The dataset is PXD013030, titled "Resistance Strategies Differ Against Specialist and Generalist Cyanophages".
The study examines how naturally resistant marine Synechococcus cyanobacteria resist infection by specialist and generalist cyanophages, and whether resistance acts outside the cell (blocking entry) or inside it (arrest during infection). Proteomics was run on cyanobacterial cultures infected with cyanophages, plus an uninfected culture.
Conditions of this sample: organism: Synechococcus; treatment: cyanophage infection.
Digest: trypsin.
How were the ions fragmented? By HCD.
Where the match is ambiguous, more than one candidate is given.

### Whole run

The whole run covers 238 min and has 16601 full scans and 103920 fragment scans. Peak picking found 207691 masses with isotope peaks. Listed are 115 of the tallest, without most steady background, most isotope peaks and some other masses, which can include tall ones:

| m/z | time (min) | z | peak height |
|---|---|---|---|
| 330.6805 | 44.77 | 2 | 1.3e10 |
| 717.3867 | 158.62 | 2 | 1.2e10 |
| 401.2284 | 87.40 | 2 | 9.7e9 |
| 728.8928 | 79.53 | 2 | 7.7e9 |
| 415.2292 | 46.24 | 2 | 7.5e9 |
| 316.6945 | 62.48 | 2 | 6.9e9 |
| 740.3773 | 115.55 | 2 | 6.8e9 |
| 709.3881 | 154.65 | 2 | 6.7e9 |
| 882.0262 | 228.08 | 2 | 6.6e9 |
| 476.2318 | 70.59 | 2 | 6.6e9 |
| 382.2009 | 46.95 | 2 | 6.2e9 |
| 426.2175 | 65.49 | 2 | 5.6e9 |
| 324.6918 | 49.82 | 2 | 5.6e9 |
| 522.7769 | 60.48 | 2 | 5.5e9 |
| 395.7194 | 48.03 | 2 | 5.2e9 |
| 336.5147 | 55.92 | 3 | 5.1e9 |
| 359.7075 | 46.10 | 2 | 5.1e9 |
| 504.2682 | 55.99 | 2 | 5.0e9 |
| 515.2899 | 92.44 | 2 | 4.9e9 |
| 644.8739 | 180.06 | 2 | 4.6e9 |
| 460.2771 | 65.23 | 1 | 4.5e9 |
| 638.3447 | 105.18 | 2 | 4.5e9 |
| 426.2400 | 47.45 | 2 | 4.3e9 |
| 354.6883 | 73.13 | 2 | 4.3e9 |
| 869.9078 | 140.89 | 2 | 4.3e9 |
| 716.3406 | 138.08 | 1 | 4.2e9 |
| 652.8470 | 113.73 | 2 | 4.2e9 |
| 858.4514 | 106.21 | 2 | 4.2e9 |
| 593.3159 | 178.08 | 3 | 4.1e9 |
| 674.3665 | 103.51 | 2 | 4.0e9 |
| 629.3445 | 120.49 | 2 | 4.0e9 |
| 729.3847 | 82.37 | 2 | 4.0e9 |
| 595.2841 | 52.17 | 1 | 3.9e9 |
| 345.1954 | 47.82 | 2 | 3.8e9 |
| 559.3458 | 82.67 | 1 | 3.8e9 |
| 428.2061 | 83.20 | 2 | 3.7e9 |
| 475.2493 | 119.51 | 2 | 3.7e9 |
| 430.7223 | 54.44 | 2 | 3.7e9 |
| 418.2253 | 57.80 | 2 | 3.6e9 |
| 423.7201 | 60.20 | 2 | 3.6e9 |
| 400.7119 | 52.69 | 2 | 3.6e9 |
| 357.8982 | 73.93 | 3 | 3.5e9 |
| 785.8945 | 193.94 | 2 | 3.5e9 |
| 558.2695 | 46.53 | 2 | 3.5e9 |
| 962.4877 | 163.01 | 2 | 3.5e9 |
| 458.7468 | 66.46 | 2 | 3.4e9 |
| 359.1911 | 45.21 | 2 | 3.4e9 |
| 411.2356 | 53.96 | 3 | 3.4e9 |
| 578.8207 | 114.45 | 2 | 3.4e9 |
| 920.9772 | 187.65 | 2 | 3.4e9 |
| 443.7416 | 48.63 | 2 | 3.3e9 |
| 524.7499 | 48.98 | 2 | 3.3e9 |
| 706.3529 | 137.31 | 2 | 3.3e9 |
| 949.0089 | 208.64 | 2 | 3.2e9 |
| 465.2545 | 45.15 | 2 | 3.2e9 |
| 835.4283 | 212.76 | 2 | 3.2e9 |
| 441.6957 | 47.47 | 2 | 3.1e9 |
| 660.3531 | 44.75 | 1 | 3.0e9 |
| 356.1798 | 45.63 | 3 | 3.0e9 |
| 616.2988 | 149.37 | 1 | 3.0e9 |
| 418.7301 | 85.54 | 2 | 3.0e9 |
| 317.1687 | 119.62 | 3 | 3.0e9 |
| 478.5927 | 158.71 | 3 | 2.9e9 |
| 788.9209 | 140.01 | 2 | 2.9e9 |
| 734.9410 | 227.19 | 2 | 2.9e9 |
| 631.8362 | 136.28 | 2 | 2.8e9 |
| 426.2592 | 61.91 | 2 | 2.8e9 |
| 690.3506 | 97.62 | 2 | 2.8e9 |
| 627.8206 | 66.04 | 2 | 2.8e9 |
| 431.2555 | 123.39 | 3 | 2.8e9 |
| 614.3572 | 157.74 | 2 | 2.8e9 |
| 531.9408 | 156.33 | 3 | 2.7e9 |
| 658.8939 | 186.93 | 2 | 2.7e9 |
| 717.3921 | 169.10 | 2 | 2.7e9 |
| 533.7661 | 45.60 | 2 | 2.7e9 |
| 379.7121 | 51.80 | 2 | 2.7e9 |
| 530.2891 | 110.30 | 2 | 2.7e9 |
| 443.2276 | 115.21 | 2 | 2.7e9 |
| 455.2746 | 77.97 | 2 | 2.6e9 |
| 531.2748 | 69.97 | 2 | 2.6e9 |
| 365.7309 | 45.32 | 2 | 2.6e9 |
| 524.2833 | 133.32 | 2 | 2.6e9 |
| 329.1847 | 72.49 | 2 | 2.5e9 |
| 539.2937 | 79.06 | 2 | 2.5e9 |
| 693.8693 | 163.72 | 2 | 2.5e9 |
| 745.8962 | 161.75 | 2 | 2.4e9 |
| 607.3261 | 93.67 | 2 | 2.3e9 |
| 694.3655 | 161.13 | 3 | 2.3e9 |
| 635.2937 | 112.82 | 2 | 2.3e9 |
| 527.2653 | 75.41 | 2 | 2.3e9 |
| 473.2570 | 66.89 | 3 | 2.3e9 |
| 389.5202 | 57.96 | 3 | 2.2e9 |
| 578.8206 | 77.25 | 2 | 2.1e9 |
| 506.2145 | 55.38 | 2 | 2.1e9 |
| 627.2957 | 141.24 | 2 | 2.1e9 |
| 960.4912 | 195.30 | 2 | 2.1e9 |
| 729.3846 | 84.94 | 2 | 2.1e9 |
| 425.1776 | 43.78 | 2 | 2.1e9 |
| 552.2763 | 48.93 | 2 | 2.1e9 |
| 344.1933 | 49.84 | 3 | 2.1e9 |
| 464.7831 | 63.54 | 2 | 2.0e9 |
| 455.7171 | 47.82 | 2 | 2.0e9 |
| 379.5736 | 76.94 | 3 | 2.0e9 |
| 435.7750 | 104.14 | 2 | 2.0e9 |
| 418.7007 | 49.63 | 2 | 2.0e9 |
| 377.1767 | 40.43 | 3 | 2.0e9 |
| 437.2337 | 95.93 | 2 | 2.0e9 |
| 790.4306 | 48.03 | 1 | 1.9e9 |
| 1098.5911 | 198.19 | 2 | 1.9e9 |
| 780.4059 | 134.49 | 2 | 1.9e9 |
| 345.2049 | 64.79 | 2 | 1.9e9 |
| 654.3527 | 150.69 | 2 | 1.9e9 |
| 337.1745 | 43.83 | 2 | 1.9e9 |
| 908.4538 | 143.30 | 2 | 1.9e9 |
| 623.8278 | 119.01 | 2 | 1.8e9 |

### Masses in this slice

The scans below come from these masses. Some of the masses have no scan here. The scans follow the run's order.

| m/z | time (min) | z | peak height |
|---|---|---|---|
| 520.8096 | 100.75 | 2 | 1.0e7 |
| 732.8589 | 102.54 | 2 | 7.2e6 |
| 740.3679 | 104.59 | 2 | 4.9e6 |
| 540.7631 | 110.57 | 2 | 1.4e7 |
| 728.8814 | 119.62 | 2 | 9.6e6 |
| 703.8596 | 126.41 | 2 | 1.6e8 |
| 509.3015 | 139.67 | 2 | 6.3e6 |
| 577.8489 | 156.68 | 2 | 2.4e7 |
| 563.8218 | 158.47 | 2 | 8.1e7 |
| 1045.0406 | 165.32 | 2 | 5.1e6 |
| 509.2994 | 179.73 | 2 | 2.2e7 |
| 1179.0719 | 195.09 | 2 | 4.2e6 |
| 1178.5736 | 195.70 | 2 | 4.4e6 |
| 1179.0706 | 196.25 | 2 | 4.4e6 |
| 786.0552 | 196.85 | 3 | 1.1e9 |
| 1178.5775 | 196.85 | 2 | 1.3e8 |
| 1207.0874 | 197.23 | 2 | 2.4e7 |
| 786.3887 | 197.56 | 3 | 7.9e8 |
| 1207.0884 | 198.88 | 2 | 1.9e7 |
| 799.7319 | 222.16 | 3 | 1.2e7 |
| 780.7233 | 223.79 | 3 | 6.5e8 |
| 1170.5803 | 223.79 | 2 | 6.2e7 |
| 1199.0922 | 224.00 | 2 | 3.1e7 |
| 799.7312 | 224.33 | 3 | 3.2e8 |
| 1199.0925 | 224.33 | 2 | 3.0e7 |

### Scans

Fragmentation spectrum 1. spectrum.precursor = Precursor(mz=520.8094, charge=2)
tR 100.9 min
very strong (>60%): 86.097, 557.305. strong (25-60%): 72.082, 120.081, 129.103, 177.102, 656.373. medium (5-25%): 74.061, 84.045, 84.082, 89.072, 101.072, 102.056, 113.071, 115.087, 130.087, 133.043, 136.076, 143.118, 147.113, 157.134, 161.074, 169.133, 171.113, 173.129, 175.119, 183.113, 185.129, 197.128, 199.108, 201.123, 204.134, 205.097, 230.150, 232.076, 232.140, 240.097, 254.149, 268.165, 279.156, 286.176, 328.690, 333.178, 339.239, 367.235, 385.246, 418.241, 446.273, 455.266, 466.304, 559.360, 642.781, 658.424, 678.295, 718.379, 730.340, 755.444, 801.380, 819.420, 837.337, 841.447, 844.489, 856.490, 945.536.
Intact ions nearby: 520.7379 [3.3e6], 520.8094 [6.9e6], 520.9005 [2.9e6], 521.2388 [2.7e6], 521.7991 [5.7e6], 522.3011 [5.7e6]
Sequence: LATVVPVEGR (99%)
Labelled peaks: immonium V (72.082), immonium T (74.061), immonium E-H2O (84.045), immonium L/I (86.097), immonium E (102.056), a2+ (157.134), internal-VP-CO (169.133), internal-TV-CO (173.129), y1+ (175.119), internal-TV-H2O (183.113), b2+ (185.129), internal-VP (197.128), internal-TV (201.123), y2+ (232.140), b3-H2O+ (268.165), y5++ (279.156), b3+ (286.176), y6++ (328.690), b4-H2O+ (367.235), b4+ (385.246), y9-H2O++ (455.266), b5-H2O+ (466.304), y5+ (557.305), y6+ (656.373), y7+ (755.444), y8+ (856.490)

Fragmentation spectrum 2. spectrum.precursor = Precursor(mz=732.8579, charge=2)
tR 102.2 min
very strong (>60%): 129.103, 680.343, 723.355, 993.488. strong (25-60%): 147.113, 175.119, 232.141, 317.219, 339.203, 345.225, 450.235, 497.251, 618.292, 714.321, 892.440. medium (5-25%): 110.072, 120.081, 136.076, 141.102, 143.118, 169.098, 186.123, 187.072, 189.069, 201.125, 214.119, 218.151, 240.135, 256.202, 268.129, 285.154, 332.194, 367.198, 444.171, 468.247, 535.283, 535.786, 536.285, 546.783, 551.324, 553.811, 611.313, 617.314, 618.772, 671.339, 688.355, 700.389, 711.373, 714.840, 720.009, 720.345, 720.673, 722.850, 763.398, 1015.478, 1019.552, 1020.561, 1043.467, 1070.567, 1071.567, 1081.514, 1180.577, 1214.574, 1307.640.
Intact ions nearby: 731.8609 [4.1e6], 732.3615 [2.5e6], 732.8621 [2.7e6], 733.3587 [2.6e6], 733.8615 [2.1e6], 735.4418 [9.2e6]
Sequence: no peptide assigned

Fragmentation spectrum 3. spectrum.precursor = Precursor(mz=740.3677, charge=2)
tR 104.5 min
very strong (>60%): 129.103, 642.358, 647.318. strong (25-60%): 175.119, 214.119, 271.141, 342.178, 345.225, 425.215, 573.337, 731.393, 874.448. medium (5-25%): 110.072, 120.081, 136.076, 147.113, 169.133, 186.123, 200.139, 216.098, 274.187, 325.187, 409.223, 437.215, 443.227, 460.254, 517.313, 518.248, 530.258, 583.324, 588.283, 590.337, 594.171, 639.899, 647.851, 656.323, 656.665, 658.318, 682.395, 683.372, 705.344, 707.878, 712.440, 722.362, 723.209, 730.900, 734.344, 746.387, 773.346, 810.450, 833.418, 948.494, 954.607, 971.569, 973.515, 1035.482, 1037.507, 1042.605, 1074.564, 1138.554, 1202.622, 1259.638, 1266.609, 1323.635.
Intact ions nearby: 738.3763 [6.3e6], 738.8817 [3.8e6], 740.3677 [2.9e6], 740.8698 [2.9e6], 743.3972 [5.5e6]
Sequence: [+57.0215]-VGGATYQVPM[+15.9949]EVR (85%)
Labelled peaks: a1+ (129.103), immonium Y (136.076), y1+ (175.119), a2+ (186.123), b2+ (214.119), b3+ (271.141), y2+ (274.187), internal-QVP (325.187), b4+ (342.178), b5-H2O+ (425.215), b5+ (443.227), y5-CH4SO+ (583.324), b6-H2O+ (588.283), y5+ (647.318), b7+ (734.344), y6+ (746.387), y7-CH4SO+ (810.450), b8+ (833.418), y7+ (874.448), y8-CH4SO+ (973.515), y8+ (1037.507), y9-CH4SO+ (1074.564), y9+ (1138.554), y11-CH4SO+ (1202.622), y12-CH4SO+ (1259.638), y11+ (1266.609), y12+ (1323.635)

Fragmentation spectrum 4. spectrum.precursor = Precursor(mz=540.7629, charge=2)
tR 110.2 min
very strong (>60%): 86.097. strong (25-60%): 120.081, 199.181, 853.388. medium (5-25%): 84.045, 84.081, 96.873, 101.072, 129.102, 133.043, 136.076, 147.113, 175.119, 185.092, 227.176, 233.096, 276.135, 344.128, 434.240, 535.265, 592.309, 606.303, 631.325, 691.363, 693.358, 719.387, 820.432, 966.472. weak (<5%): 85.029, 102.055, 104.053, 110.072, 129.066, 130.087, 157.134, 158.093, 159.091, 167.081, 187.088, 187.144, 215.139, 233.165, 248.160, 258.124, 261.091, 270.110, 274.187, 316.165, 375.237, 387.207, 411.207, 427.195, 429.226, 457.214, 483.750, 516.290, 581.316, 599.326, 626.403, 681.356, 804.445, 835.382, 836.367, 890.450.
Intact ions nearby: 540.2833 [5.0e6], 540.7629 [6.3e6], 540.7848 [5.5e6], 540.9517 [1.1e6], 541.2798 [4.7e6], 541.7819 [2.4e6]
Sequence: EMTLAC[+57.0215]SIR (99%)
Labelled peaks: immonium E-H2O (84.045), immonium L/I (86.097), a1+ (102.055), immonium M (104.053), immonium C(cam) (133.043), y1-NH3+ (158.093), y1+ (175.119), a2+ (233.096), b2+ (261.091), b3-H2O+ (344.128), y3+ (375.237), b4-H2O+ (457.214), y4+ (535.265), y5+ (606.303), y6+ (719.387), y7+ (820.432)
Likely also present: ILC[+57.0215]TSAWTK, charge 2, m/z 540.28; its peaks: y1+ (147.113), b2+ (227.176), y2+ (248.160), b3+ (387.207), y3+ (434.240), y5+ (592.309), y6+ (693.358), y7+ (853.388), y8+ (966.472)

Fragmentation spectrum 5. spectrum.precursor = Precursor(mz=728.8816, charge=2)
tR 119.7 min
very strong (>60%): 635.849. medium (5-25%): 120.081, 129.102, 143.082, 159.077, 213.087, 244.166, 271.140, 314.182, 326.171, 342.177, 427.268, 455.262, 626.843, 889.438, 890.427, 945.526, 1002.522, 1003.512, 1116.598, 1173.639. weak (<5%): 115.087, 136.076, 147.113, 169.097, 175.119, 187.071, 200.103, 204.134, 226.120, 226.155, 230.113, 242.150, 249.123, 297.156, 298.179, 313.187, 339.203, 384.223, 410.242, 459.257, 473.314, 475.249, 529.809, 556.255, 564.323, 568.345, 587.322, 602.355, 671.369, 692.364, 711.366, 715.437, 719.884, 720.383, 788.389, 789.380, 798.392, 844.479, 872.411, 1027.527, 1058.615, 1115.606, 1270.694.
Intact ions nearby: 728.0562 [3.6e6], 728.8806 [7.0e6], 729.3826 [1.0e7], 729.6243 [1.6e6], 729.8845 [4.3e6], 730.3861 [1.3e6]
Sequence: DAPN[+0.9840]LTELETKPK (99%)
Labelled peaks: y1-H2O+ (129.102), y1+ (147.113), a2+ (159.077), internal-AP (169.097), b2+ (187.071), internal-PN[+0.9840] (213.087), y2-H2O+ (226.155), y2+ (244.166), internal-PN[+0.9840]L (326.171), y4+ (473.314), y9++ (529.809), y10++ (587.322), y5+ (602.355), y11-H2O++ (626.843), y11++ (635.849), y12++ (671.369), y6+ (715.437), prec-H2O++ (719.884), prec-H2O++ M+1 (720.383), y7+ (844.479), y8+ (945.526), y9+ (1058.615), y10+ (1173.639), y11+ (1270.694)

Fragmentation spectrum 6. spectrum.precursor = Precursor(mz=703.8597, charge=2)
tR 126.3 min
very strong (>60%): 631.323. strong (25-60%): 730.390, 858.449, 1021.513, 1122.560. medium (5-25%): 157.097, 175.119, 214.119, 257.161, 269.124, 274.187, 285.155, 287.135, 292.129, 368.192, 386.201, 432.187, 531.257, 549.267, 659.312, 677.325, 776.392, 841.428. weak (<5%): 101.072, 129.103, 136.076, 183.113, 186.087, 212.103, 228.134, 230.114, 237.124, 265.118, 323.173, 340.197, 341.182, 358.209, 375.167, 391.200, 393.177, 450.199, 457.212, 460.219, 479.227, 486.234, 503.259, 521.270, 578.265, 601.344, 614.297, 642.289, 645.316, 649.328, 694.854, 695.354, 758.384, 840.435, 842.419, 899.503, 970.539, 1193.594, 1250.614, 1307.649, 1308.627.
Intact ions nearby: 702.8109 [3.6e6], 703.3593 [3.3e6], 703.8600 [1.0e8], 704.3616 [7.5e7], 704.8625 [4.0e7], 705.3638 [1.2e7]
Compared with scan 3, this peptide measures about 73.02 Da lighter. The peaks in common include that scan's y1+ and y2+. Moved by the same mass: that scan's y11+ to 1193.594 (y10+ here), y12+ to 1250.614 (y11+ here).
Sequence: VGGATYQVPMEVR (99%)
Labelled peaks: immonium Q (101.072), a2+ (129.103), immonium Y (136.076), b2+ (157.097), y1+ (175.119), internal-GGA (186.087), internal-GAT-H2O (212.103), b3+ (214.119), internal-QV (228.134), internal-GAT (230.114), internal-TY-CO (237.124), y2-NH3+ (257.161), internal-TY (265.118), y2+ (274.187), b4+ (285.155), internal-GGAT (287.135), internal-YQ (292.129), a5+ (358.209), b5-H2O+ (368.192), internal-TYQ-H2O (375.167), b5+ (386.201), internal-YQV (391.200), internal-TYQ (393.177), internal-VPME (457.212), a6+ (521.270), b6-H2O+ (531.257), b6+ (549.267), y5-NH3+ (614.297), y5+ (631.323), y12-H2O++ (645.316), a7+ (649.328), b7-H2O+ (659.312), b7+ (677.325), prec-H2O++ (694.854), y6+ (730.390), b8-H2O+ (758.384), b8+ (776.392), y7-H2O+ (840.435), y7-NH3+ (841.428), y7+ (858.449), y8+ (1021.513), y9+ (1122.560), y10+ (1193.594), y11+ (1250.614), y12+ (1307.649)

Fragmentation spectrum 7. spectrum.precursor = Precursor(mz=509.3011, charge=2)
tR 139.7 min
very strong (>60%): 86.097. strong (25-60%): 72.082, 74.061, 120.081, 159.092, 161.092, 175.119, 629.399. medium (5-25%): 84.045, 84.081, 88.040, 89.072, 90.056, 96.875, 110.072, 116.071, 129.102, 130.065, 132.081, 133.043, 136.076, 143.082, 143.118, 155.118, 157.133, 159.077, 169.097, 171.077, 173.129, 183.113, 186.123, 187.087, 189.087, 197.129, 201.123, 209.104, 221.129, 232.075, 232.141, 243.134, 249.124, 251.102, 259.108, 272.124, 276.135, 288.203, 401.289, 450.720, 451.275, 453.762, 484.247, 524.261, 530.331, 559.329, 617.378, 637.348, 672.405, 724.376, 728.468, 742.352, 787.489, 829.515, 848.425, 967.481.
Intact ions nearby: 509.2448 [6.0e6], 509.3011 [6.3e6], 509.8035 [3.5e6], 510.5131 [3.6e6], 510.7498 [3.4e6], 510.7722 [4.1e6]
Sequence: TSTVVELLR (99%)
Labelled peaks: immonium V (72.082), a1+ (74.061), immonium E-H2O (84.045), immonium L/I (86.097), a2+ (161.092), b2-H2O+ (171.077), internal-TV-CO (173.129), y1+ (175.119), internal-TV-H2O (183.113), b2+ (189.087), internal-TV (201.123), internal-EL (243.134), b3-H2O+ (272.124), y2+ (288.203), y3+ (401.289), y4+ (530.331), y5+ (629.399), y6+ (728.468), y7+ (829.515)

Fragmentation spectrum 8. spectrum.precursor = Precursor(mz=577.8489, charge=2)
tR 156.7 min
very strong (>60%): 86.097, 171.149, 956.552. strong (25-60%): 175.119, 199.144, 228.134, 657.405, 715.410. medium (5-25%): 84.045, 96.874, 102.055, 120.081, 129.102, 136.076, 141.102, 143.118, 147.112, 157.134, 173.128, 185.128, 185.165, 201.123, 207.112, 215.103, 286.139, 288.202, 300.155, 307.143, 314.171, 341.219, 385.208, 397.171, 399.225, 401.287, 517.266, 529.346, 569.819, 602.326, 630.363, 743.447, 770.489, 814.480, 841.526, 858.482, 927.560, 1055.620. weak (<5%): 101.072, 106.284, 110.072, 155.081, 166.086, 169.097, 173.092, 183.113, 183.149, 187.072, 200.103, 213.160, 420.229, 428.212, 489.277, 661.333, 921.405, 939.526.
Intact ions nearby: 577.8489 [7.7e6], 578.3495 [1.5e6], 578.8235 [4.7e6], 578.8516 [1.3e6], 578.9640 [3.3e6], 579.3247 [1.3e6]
Sequence: VVDALQQIIR (99%)
Labelled peaks: immonium Q-NH3 (84.045), immonium L/I (86.097), immonium Q (101.072), internal-AL-CO (157.134), a2+ (171.149), y1+ (175.119), internal-AL (185.128), internal-DA (187.072), b2+ (199.144), internal-VD (215.103), internal-VDA (286.139), y2+ (288.202), internal-DAL (300.155), b3+ (314.171), b4+ (385.208), internal-VDAL (399.225), y3+ (401.287), internal-DALQ (428.212), y4+ (529.346), y5+ (657.405), y6+ (770.489), y7+ (841.526), y8-NH3+ (939.526), y8+ (956.552), y9+ (1055.620)

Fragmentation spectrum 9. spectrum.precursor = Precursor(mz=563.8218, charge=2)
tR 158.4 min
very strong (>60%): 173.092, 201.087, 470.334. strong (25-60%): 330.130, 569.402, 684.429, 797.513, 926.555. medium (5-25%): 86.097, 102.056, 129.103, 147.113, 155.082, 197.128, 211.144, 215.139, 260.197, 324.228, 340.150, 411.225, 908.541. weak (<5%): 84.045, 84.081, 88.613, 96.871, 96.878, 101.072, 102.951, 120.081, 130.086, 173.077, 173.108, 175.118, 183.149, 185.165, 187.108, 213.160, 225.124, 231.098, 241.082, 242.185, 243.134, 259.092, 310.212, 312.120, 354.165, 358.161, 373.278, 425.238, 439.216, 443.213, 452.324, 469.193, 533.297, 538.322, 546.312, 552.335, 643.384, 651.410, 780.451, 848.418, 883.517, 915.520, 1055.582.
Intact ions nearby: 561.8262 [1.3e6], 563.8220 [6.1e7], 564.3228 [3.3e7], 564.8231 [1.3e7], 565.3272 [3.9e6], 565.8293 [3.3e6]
Sequence: AEELDVPLLK (99%)
Labelled peaks: immonium E-H2O (84.045), immonium K-NH3 (84.081), immonium L/I (86.097), immonium E (102.056), y1-H2O+ (129.103), y1-NH3+ (130.086), y1+ (147.113), a2+ (173.092), internal-PL-CO (183.149), internal-VP (197.128), b2+ (201.087), internal-PL (211.144), internal-EL-CO (215.139), internal-EL-H2O (225.124), internal-EE-CO (231.098), internal-EE-H2O (241.082), y2-H2O+ (242.185), internal-EL (243.134), internal-EE (259.092), y2+ (260.197), internal-VPL (310.212), b3-H2O+ (312.120), internal-PLL (324.228), b3+ (330.130), internal-ELD-H2O (340.150), internal-ELD (358.161), y3+ (373.278), internal-LDVP (425.238), b4+ (443.213), y4-H2O+ (452.324), y4+ (470.334), y5+ (569.402), y6+ (684.429), y7+ (797.513), y8-H2O+ (908.541), y8+ (926.555)

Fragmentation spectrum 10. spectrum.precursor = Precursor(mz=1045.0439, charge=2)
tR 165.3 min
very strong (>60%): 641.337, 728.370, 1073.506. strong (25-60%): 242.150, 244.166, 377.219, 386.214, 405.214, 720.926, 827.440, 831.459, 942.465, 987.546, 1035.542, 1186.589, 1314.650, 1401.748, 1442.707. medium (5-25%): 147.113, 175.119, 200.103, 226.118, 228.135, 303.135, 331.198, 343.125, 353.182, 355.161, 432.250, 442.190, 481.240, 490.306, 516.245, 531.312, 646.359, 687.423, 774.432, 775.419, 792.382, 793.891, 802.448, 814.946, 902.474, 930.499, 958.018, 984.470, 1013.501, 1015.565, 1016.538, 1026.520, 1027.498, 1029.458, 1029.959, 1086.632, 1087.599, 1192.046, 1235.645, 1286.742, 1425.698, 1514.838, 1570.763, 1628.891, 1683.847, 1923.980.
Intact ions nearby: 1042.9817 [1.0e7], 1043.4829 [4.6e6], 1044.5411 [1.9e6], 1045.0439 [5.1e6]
Sequence: LAGYLQQQIMDVSPGTPNR with an M+1 precursor (90%)
Labelled peaks: y1+ (175.119), b3+ (242.150), internal-PGTP (353.182), a4+ (377.219), y3+ (386.214), b4+ (405.214), y6+ (641.337), b6+ (646.359), y7+ (728.370), y8+ (827.440), b8+ (902.474), y9+ (942.465), b9+ (1015.565), y10+ (1073.506), y11+ (1186.589), y12+ (1314.650), y13+ (1442.707), y14+ (1570.763), y15+ (1683.847)

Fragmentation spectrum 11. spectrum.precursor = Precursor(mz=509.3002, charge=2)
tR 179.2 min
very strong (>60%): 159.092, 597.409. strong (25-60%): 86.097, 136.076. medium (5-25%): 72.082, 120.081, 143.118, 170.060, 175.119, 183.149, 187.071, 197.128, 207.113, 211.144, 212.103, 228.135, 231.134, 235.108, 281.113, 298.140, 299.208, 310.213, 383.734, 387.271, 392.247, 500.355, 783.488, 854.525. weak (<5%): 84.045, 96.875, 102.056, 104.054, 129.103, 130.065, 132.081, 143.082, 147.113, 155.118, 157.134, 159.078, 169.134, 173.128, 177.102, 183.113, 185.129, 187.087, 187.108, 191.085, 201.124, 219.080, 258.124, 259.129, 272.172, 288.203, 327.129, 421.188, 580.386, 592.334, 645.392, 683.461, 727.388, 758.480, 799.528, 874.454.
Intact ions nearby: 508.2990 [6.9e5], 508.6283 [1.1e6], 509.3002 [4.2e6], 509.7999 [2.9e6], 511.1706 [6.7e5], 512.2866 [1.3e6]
Sequence: TSTVVELLR (85%)
Labelled peaks: immonium V (72.082), immonium E-H2O (84.045), immonium L/I (86.097), immonium E (102.056), y1+ (175.119), y2+ (288.203)

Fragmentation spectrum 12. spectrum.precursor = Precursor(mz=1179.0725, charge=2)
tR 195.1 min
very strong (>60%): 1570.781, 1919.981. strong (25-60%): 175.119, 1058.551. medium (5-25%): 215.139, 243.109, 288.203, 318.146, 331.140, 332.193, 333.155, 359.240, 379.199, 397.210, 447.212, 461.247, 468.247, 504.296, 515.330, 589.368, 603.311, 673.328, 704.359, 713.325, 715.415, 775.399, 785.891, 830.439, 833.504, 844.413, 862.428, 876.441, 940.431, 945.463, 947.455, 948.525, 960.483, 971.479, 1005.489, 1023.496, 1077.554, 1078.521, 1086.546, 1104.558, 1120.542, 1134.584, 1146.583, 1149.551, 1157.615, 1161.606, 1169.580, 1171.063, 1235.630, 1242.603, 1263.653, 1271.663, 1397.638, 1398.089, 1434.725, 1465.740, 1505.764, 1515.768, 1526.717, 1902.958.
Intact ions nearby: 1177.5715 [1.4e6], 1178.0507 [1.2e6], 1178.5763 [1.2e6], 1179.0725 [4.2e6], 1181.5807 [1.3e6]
Sequence: GQFISTSEIDALAAM[+15.9949]VSDSNKR with an M+1 precursor (40%)
Labelled peaks: y1+ (175.119), b3+ (333.155), y4+ (504.296), b9-H2O+ (945.463), y18-NH3++ (947.455), y9-H2O+ (1005.489), y9+ (1023.496), b10+ (1078.521), prec-CH4SO++ (1146.583), b11+ (1149.551), prec-H2O++ (1169.580)

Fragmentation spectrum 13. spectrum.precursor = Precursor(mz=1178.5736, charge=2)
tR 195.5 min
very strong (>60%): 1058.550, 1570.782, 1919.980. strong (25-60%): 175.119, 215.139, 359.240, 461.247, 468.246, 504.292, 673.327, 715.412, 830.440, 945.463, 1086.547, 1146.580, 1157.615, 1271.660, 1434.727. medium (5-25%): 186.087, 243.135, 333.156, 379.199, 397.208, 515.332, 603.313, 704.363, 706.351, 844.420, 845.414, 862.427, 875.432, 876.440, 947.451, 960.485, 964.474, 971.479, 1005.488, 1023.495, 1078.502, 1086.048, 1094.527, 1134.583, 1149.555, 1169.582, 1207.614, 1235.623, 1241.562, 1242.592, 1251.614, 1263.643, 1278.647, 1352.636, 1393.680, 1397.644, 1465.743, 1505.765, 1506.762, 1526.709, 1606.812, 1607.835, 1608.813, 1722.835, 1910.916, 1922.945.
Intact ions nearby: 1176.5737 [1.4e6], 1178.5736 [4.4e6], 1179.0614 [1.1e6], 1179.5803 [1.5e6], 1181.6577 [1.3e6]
Sequence: GQFISTSEIDALAAM[+15.9949]VSDSNKR (99%)
Labelled peaks: y1+ (175.119), b2+ (186.087), b3+ (333.156), y4+ (504.292), y6+ (706.351), b9-H2O+ (945.463), y18-NH3++ (947.451), y9-H2O+ (1005.488), y9+ (1023.495), b10+ (1078.502), y20++ (1086.048), y20++ M+1 (1086.547), y10+ (1094.527), prec-CH4SO++ (1146.580), b11+ (1149.555), prec-H2O++ (1169.582), y11+ (1207.614), y12+ (1278.647), y13+ (1393.680), y14+ (1506.762), y16+ (1722.835), y18+ (1910.916)

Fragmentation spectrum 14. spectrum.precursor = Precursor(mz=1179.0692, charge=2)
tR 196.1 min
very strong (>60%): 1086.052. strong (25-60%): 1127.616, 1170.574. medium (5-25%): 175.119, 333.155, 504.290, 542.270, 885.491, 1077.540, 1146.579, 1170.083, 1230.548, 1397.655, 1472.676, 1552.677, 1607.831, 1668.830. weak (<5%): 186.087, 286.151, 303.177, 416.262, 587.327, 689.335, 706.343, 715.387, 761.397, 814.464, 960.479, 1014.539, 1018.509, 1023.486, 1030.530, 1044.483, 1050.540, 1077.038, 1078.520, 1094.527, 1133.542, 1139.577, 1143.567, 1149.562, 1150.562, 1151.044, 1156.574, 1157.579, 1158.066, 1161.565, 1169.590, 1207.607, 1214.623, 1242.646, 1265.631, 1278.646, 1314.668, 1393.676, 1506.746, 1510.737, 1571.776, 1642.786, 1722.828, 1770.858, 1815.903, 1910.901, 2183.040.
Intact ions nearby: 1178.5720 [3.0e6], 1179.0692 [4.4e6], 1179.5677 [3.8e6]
Sequence: GQFISTSEIDALAAM[+15.9949]VSDSNKR with an M+1 precursor (85%)
Labelled peaks: y1+ (175.119), b2+ (186.087), b3+ (333.155), y4+ (504.290), y6+ (706.343), y9+ (1023.486), y10-CH4SO+ (1030.530), y20-H2O++ (1077.038), y20-H2O++ M+1 (1077.540), b10+ (1078.520), y20++ (1086.052), y10+ (1094.527), prec-CH4SO++ (1146.579), y11+ (1207.607), y12+ (1278.646), y13+ (1393.676), y14+ (1506.746), y16+ (1722.828), y18+ (1910.901)

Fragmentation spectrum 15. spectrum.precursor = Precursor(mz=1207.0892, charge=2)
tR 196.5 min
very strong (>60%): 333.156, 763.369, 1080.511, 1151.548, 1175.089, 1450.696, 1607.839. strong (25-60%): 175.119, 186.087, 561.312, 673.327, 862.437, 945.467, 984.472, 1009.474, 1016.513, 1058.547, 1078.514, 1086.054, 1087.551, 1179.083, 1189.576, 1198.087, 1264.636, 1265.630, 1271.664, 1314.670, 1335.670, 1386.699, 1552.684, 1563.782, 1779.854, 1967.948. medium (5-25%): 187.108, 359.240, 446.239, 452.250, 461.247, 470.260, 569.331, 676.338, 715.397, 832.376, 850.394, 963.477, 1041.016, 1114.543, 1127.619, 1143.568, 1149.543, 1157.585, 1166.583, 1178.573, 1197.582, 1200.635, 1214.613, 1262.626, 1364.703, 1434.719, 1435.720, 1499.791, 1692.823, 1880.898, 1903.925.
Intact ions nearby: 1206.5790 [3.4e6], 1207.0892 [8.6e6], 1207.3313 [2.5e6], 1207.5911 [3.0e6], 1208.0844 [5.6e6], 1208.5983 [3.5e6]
Compared with scan 13, the neutral mass is about 57.03 Da heavier. Recurring here: scan 13's b2+, b3+, b10+, b11+ and y1+. Moved by the same mass: that scan's y4+ to 561.312, y6+ to 763.369, y9+ to 1080.511, y10+ to 1151.548, y11+ to 1264.636.
Sequence: GQFISTSEIDALAAM[+15.9949]VSDSNK[+57.0215]R (70%)
Labelled peaks: y1+ (175.119), b2+ (186.087), internal-VS (187.108), b3+ (333.156), b4+ (446.239), y4+ (561.312), y5+ (676.338), y6+ (763.369), b8+ (850.394), y7+ (862.437), b9-H2O+ (945.467), b9+ (963.477), y18++ (984.472), y8+ (1009.474), y9-CH4SO+ (1016.513), y19++ (1041.016), b10+ (1078.514), y9+ (1080.511), y10-CH4SO+ (1087.551), y20++ (1114.543), b11+ (1149.543), y10+ (1151.548), prec-CH4SO++ (1175.089), y21++ (1178.573), y21++ M+1 (1179.083), prec-H2O++ (1198.087), y11-CH4SO+ (1200.635), b12+ (1262.626), y11+ (1264.636), y11+ M+1 (1265.630), y12-CH4SO+ (1271.664), y12+ (1335.670), b14-H2O+ (1386.699), y13+ (1450.696), y14-CH4SO+ (1499.791), y14+ (1563.782), y15+ (1692.823), y16+ (1779.854), y17+ (1880.898), y18-CH4SO+ (1903.925), y18+ (1967.948)

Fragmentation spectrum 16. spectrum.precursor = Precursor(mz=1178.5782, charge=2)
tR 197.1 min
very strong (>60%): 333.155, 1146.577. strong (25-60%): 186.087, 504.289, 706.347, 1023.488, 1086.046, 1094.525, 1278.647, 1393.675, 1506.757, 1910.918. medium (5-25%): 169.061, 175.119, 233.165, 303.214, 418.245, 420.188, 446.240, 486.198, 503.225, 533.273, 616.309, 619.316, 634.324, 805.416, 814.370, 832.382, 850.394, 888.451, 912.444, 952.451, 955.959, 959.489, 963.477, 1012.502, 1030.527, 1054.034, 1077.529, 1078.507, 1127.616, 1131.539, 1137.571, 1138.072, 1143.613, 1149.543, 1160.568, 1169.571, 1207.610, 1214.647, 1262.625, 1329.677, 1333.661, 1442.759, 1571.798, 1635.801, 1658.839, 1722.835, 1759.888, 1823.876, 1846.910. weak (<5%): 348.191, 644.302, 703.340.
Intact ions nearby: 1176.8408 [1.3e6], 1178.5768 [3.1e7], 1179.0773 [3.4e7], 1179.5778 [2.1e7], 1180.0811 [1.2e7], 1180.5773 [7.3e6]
Same precursor as scan 13, but 2 min later. Shared peaks include scan 13's y9+, y10+, y11+, y12+, y13+, y14+, y16+ and y18+.
Sequence: GQFISTSEIDALAAM[+15.9949]VSDSNKR (99%)
Labelled peaks: b2-NH3+ (169.061), y1+ (175.119), b2+ (186.087), y2+ (303.214), b3+ (333.155), internal-FIS (348.191), a4+ (418.245), b4+ (446.240), y4+ (504.289), b5+ (533.273), b6-H2O+ (616.309), y5+ (619.316), b6+ (634.324), b7-H2O+ (703.340), y6+ (706.347), y7+ (805.416), b8-H2O+ (832.382), b8+ (850.394), y8-CH4SO+ (888.451), y17++ (912.444), y8+ (952.451), y18++ (955.959), y9-CH4SO+ (959.489), b9+ (963.477), y19++ (1012.502), y9+ (1023.488), y10-CH4SO+ (1030.527), y20-NH3++ (1077.529), b10+ (1078.507), y10+ (1094.525), b11-H2O+ (1131.539), y11-CH4SO+ (1143.613), prec-CH4SO++ (1146.577), b11+ (1149.543), prec-H2O++ (1169.571), y11+ (1207.610), y12-CH4SO+ (1214.647), b12+ (1262.625), y12+ (1278.647), y13-CH4SO+ (1329.677), b13+ (1333.661), y13+ (1393.675), y14-CH4SO+ (1442.759), y14+ (1506.757), y15-CH4SO+ (1571.798), y15+ (1635.801), y16-CH4SO+ (1658.839), y16+ (1722.835), y17-CH4SO+ (1759.888), y17+ (1823.876), y18-CH4SO+ (1846.910), y18+ (1910.918)

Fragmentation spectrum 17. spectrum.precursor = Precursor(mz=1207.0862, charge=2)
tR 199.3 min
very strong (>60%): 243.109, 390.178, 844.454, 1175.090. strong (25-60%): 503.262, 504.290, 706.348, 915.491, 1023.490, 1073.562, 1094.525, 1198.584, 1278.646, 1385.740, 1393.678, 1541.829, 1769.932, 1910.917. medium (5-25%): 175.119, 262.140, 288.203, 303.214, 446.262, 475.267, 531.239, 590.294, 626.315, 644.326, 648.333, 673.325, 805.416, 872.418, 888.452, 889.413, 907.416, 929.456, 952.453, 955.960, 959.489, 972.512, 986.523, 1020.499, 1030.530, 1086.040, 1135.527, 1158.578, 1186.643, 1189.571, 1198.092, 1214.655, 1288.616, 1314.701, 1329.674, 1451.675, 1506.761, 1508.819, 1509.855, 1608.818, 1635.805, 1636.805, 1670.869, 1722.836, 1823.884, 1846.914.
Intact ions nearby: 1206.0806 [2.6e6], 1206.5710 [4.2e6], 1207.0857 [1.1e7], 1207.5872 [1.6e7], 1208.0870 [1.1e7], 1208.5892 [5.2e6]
Compared with scan 16, this peptide measures about 57.02 Da heavier. The peaks in common include that scan's y12+, y13+, y14+, y15+, y16+, y17+, y18+ and y18++. Moved by the same mass: scan 16's b2+ to 243.109, b3+ to 390.178, b4+ to 503.262, b5+ to 590.294, b8+ to 907.416.
Sequence: [+57.0215]-GQFISTSEIDALAAM[+15.9949]VSDSNKR (75%)
Labelled peaks: y1+ (175.119), b2+ (243.109), y2+ (303.214), b3+ (390.178), a4+ (475.267), b4+ (503.262), y4+ (504.290), b5+ (590.294), b6-H2O+ (673.325), y6+ (706.348), y7+ (805.416), y8-CH4SO+ (888.452), b8-H2O+ (889.413), b8+ (907.416), y8+ (952.453), y18++ (955.960), y9-CH4SO+ (959.489), b9+ (1020.499), y9+ (1023.490), y10-CH4SO+ (1030.530), y20++ (1086.040), y10+ (1094.525), b10+ (1135.527), prec-CH4SO++ (1175.090), prec-H2O++ (1198.092), prec-NH3++ (1198.584), y12-CH4SO+ (1214.655), y12+ (1278.646), y13-CH4SO+ (1329.674), y13+ (1393.678), y14+ (1506.761), y15+ (1635.805), y15+ M+1 (1636.805), y16+ (1722.836), y17+ (1823.884), y18-CH4SO+ (1846.914), y18+ (1910.917)

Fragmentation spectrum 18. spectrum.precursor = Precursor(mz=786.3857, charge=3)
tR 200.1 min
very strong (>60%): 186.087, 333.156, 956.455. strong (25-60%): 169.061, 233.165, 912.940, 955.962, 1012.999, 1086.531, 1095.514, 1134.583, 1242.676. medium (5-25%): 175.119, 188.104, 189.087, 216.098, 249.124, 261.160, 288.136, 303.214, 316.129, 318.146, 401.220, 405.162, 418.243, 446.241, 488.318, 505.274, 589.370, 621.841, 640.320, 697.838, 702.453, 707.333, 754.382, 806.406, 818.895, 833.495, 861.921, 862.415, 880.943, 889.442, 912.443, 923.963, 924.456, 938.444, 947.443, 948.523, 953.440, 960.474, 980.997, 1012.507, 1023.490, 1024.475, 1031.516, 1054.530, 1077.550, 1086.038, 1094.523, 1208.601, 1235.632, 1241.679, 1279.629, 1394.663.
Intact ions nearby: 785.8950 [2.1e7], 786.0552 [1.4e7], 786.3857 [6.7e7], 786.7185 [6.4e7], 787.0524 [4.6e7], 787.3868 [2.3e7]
Compared with scan 16, this peptide measures about 0.99 Da heavier. Shared peaks include that scan's b2+, b3+, b4+, y1+ and y2+. Moved by the same mass: that scan's y4+ to 505.274, y6+ to 707.333, y7+ to 806.406, y8+ to 953.440, y9+ to 1024.475.
Sequence: GQFISTSEIDALAAM[+15.9949]VSDSN[+0.9840]KR (99%)
Labelled peaks: b2-NH3+ (169.061), y1+ (175.119), b2+ (186.087), internal-ST (189.087), internal-FI-CO (233.165), internal-FI (261.160), y2+ (303.214), b3-NH3+ (316.129), b3+ (333.156), y3-NH3+ (401.220), internal-STSE (405.162), y3+ (418.243), b4+ (446.241), y4+ (505.274), y12++ (640.320), y13++ (697.838), y6+ (707.333), y14++ (754.382), y7+ (806.406), y15++ (818.895), y16++ (862.415), y17-CH4SO++ (880.943), y8-CH4SO+ (889.442), y17++ (912.940), y18-CH4SO++ (924.456), y18-H2O++ (947.443), y8+ (953.440), y18++ (956.455), y9-CH4SO+ (960.474), y19-CH4SO++ (980.997), y19++ (1012.999), y9+ (1024.475), y10-CH4SO+ (1031.516), y20-CH4SO++ (1054.530), y20++ (1086.531), y10+ (1095.514), y11+ (1208.601), y12+ (1279.629), y13+ (1394.663)

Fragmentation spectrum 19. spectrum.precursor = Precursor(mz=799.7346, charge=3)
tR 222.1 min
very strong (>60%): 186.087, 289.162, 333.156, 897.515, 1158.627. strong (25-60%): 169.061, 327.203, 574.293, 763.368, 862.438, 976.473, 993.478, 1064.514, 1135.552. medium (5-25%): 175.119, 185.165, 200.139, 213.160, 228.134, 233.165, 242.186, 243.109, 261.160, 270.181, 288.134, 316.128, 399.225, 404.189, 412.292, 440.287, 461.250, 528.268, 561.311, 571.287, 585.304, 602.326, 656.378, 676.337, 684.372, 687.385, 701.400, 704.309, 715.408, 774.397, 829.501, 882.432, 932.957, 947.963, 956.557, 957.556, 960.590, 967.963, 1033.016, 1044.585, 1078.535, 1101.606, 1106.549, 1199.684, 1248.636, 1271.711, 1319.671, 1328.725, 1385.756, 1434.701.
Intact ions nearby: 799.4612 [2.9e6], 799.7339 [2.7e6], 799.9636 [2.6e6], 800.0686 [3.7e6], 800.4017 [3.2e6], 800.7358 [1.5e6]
Against scan 16, the neutral mass is about 41.04 Da heavier. Recurring here: scan 16's b2+, b3+ and y1+. Moved by the same mass: scan 16's y8+ to 993.478, y9+ to 1064.514, y10+ to 1135.552, y11+ to 1248.636, y12+ to 1319.671.
Sequence: GQFISTSEIDALAAMVSDSNK[+57.0215]R (70%)
Labelled peaks: b2-NH3+ (169.061), y1+ (175.119), b2+ (186.087), internal-FI-CO (233.165), internal-FI (261.160), b3-NH3+ (316.128), internal-ALAA (327.203), b3+ (333.156), y4+ (561.311), y5+ (676.337), y6+ (763.368), y14++ (774.397), y7+ (862.438), y16++ (882.432), y17++ (932.957), y18-NH3++ (967.963), y18++ (976.473), y8+ (993.478), y19++ (1033.016), y9+ (1064.514), y20++ (1106.549), y10+ (1135.552), y11+ (1248.636), y12+ (1319.671), y13+ (1434.701)

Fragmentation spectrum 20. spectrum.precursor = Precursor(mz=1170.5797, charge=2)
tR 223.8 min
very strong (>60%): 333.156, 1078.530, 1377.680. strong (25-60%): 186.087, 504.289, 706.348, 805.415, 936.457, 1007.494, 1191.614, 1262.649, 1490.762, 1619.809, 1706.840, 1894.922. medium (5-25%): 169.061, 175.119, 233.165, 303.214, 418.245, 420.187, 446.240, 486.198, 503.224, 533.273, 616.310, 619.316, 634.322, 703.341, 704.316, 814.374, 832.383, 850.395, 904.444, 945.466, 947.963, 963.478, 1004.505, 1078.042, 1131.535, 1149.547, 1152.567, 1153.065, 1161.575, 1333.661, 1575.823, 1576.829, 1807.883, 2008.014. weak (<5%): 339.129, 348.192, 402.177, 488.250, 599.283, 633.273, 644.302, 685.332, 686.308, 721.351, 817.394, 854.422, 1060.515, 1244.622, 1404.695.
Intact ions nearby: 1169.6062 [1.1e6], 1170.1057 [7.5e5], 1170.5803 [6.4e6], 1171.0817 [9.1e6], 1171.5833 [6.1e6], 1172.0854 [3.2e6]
Relative to scan 13, the neutral mass is about 15.99 Da lighter. Shared peaks include scan 13's b2+, b3+, b11+, y1+, y4+ and y6+. Shifted by that mass: that scan's y9+ to 1007.494, y10+ to 1078.530, y11+ to 1191.614, y13+ to 1377.680, y14+ to 1490.762.
Sequence: GQFISTSEIDALAAMVSDSNKR (99%)
Labelled peaks: b2-NH3+ (169.061), y1+ (175.119), b2+ (186.087), y2+ (303.214), b3+ (333.156), internal-FIS (348.192), a4+ (418.245), b4+ (446.240), y4+ (504.289), b5+ (533.273), b6-H2O+ (616.310), y5+ (619.316), b6+ (634.322), b7-H2O+ (703.341), y6+ (706.348), b7+ (721.351), y7+ (805.415), b8-H2O+ (832.383), b8+ (850.395), y17++ (904.444), y8+ (936.457), b9-H2O+ (945.466), y18++ (947.963), b9+ (963.478), y19++ (1004.505), y9+ (1007.494), y20++ (1078.042), y10+ (1078.530), b11-H2O+ (1131.535), b11+ (1149.547), prec-H2O++ (1161.575), y11+ (1191.614), b12-H2O+ (1244.622), b13+ (1333.661), y13+ (1377.680), b14+ (1404.695), y14+ (1490.762), y15+ (1619.809), y16+ (1706.840), y17+ (1807.883), y18+ (1894.922), y19+ (2008.014)

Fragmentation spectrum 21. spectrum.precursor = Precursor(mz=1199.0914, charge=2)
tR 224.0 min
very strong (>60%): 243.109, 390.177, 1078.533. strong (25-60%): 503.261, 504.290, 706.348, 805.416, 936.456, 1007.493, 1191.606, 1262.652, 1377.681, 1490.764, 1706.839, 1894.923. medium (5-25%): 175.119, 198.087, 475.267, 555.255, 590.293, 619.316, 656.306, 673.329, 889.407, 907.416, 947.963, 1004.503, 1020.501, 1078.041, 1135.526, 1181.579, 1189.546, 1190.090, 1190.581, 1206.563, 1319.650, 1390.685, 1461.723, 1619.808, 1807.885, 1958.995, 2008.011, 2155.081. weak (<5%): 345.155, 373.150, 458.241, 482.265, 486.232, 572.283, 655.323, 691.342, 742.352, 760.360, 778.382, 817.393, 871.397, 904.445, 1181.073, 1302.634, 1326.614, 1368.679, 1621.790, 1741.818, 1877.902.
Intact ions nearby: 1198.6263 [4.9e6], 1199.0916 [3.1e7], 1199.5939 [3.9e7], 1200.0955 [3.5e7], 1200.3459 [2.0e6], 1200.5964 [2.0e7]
Against scan 20, the neutral mass is about 57.02 Da heavier. Recurring here: that scan's y16+, y17+, y17++, y18+, y18++, y19+, y19++ and y20++. Moved by the same mass: scan 20's b2+ to 243.109, b3+ to 390.177, b4+ to 503.261, b5+ to 590.293, b6+ to 691.342.
Sequence: [+57.0215]-GQFISTSEIDALAAMVSDSNKR (70%)
Labelled peaks: y1+ (175.119), b2+ (243.109), b3-NH3+ (373.150), b3+ (390.177), a4+ (475.267), b4-NH3+ (486.232), b4+ (503.261), y4+ (504.290), b5-H2O+ (572.283), b5+ (590.293), y5+ (619.316), b6-H2O+ (673.329), b6+ (691.342), y6+ (706.348), b7-H2O+ (760.360), y7+ (805.416), b8-H2O+ (889.407), y17++ (904.445), b8+ (907.416), y8+ (936.456), y18++ (947.963), y19++ (1004.503), y9+ (1007.493), b9+ (1020.501), y20++ (1078.041), y10+ (1078.533), b10+ (1135.526), b11-NH3+ (1189.546), prec-H2O++ (1190.090), prec-NH3++ (1190.581), y11+ (1191.606), b11+ (1206.563), y12+ (1262.652), b12+ (1319.650), y13+ (1377.681), b13+ (1390.685), b14+ (1461.723), y14+ (1490.764), y15+ (1619.808), y16+ (1706.839), y17+ (1807.885), y18-NH3+ (1877.902), y18+ (1894.923), y19+ (2008.011), y20+ (2155.081)

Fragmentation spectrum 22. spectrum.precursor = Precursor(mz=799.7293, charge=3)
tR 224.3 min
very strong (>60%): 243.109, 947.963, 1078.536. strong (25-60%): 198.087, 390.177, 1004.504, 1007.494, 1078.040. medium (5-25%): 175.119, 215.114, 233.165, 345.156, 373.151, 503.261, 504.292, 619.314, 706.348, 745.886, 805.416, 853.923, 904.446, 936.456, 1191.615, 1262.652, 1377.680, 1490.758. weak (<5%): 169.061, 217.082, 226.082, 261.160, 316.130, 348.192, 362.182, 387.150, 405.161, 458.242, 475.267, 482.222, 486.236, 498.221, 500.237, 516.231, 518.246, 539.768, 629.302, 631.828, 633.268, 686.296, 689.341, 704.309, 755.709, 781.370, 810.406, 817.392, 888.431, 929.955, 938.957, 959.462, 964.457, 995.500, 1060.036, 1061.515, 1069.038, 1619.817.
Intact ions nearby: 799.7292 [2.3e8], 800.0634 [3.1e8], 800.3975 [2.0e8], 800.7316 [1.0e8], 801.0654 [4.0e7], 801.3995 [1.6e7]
Compared with scan 20, this peptide measures about 57.02 Da heavier. The peaks in common include that scan's y11+, y13+, y14+, y15+, y17++, y18++, y19++ and y20++. Shifted by that mass: scan 20's b2+ to 243.109, b3+ to 390.177, b4+ to 503.261.
Sequence: [+57.0215]-GQFISTSEIDALAAMVSDSNKR (55%)
Labelled peaks: y1+ (175.119), a2+ (215.114), internal-SE (217.082), b2-NH3+ (226.082), internal-FI-CO (233.165), b2+ (243.109), internal-FI (261.160), internal-FIS (348.192), a3+ (362.182), b3-NH3+ (373.151), b3+ (390.177), internal-STSE (405.161), a4+ (475.267), b4-NH3+ (486.236), b4+ (503.261), y4+ (504.292), y10++ (539.768), y5+ (619.314), y12++ (631.828), y13++ (689.341), y6+ (706.348), y14++ (745.886), y7+ (805.416), y15++ (810.406), y16++ (853.923), y17++ (904.446), y8+ (936.456), y18-H2O++ (938.957), y18++ (947.963), y19-H2O++ (995.500), y19++ (1004.504), y9+ (1007.494), y20-H2O++ (1069.038), y20++ (1078.040), y10+ (1078.536), y11+ (1191.615), y12+ (1262.652), y13+ (1377.680), y14+ (1490.758), y15+ (1619.817)

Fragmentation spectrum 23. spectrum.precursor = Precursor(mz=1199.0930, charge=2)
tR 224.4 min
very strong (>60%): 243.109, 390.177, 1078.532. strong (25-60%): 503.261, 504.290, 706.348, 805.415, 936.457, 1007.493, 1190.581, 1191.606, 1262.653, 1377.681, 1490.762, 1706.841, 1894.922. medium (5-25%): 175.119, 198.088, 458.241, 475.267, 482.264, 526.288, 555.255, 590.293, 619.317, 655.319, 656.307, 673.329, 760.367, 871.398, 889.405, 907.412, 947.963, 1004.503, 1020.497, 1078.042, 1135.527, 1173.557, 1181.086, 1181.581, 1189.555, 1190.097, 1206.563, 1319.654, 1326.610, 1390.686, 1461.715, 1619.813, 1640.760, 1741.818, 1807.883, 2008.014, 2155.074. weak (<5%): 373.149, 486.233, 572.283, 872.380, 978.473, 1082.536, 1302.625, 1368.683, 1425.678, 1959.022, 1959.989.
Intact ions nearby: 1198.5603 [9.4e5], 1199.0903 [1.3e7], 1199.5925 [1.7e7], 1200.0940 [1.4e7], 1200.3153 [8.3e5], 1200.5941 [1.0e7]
Compared with scan 20, this peptide measures about 57.03 Da heavier. Shared peaks include scan 20's y15+, y16+, y17+, y18+, y18++, y19+, y19++ and y20++. Shifted by that mass: that scan's b2+ to 243.109, b3+ to 390.177, b4+ to 503.261, b5+ to 590.293, b8+ to 907.412.
Sequence: [+57.0215]-GQFISTSEIDALAAMVSDSNKR (70%)
Labelled peaks: y1+ (175.119), b2+ (243.109), b3-NH3+ (373.149), b3+ (390.177), a4+ (475.267), b4-NH3+ (486.233), b4+ (503.261), y4+ (504.290), b5-H2O+ (572.283), b5+ (590.293), y5+ (619.317), b6-H2O+ (673.329), y6+ (706.348), b7-H2O+ (760.367), y7+ (805.415), b8-H2O+ (889.405), b8+ (907.412), y8+ (936.457), y18++ (947.963), y19++ (1004.503), y9+ (1007.493), b9+ (1020.497), y20++ (1078.042), y10+ (1078.532), b10+ (1135.527), prec-NH3++ (1190.581), y11+ (1191.606), b11+ (1206.563), y12+ (1262.653), b12-NH3+ (1302.625), b12+ (1319.654), y13+ (1377.681), b13+ (1390.686), b14+ (1461.715), y14+ (1490.762), y15+ (1619.813), y16+ (1706.841), y17+ (1807.883), y18+ (1894.922), y19+ (2008.014), y20+ (2155.074)

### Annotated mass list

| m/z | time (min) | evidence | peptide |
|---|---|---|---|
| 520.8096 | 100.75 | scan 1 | LATVVPVEGR |
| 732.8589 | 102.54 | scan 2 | unlabelled |
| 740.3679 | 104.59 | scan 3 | [+57.0215]-VGGATYQVPM[+15.9949]EVR |
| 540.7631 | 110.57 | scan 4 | EMTLAC[+57.0215]SIR |
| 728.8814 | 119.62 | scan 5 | DAPN[+0.9840]LTELETKPK |
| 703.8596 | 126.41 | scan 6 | VGGATYQVPMEVR |
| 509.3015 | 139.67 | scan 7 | TSTVVELLR |
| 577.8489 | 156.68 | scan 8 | VVDALQQIIR |
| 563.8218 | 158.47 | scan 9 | AEELDVPLLK |
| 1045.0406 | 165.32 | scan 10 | LAGYLQQQIMDVSPGTPNR with an M+1 precursor |
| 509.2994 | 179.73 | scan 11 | TSTVVELLR |
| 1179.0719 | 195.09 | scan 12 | GQFISTSEIDALAAM[+15.9949]VSDSNKR with an M+1 precursor (only a guess) |
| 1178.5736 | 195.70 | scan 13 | GQFISTSEIDALAAM[+15.9949]VSDSNKR |
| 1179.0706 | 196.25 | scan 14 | GQFISTSEIDALAAM[+15.9949]VSDSNKR with an M+1 precursor |
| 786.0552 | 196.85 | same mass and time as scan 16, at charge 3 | GQFISTSEIDALAAM[+15.9949]VSDSNKR |
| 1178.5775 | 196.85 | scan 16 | GQFISTSEIDALAAM[+15.9949]VSDSNKR |
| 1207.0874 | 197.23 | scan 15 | GQFISTSEIDALAAM[+15.9949]VSDSNK[+57.0215]R (uncertain) |
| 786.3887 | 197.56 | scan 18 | GQFISTSEIDALAAM[+15.9949]VSDSN[+0.9840]KR |
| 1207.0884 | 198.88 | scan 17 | [+57.0215]-GQFISTSEIDALAAM[+15.9949]VSDSNKR (uncertain) |
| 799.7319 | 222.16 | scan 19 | GQFISTSEIDALAAMVSDSNK[+57.0215]R (uncertain) |
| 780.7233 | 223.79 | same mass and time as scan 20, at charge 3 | GQFISTSEIDALAAMVSDSNKR |
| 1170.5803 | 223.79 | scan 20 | GQFISTSEIDALAAMVSDSNKR |
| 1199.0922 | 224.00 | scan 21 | [+57.0215]-GQFISTSEIDALAAMVSDSNKR (uncertain) |
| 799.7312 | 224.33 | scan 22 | [+57.0215]-GQFISTSEIDALAAMVSDSNKR (uncertain) |
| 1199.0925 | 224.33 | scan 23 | [+57.0215]-GQFISTSEIDALAAMVSDSNKR (uncertain) |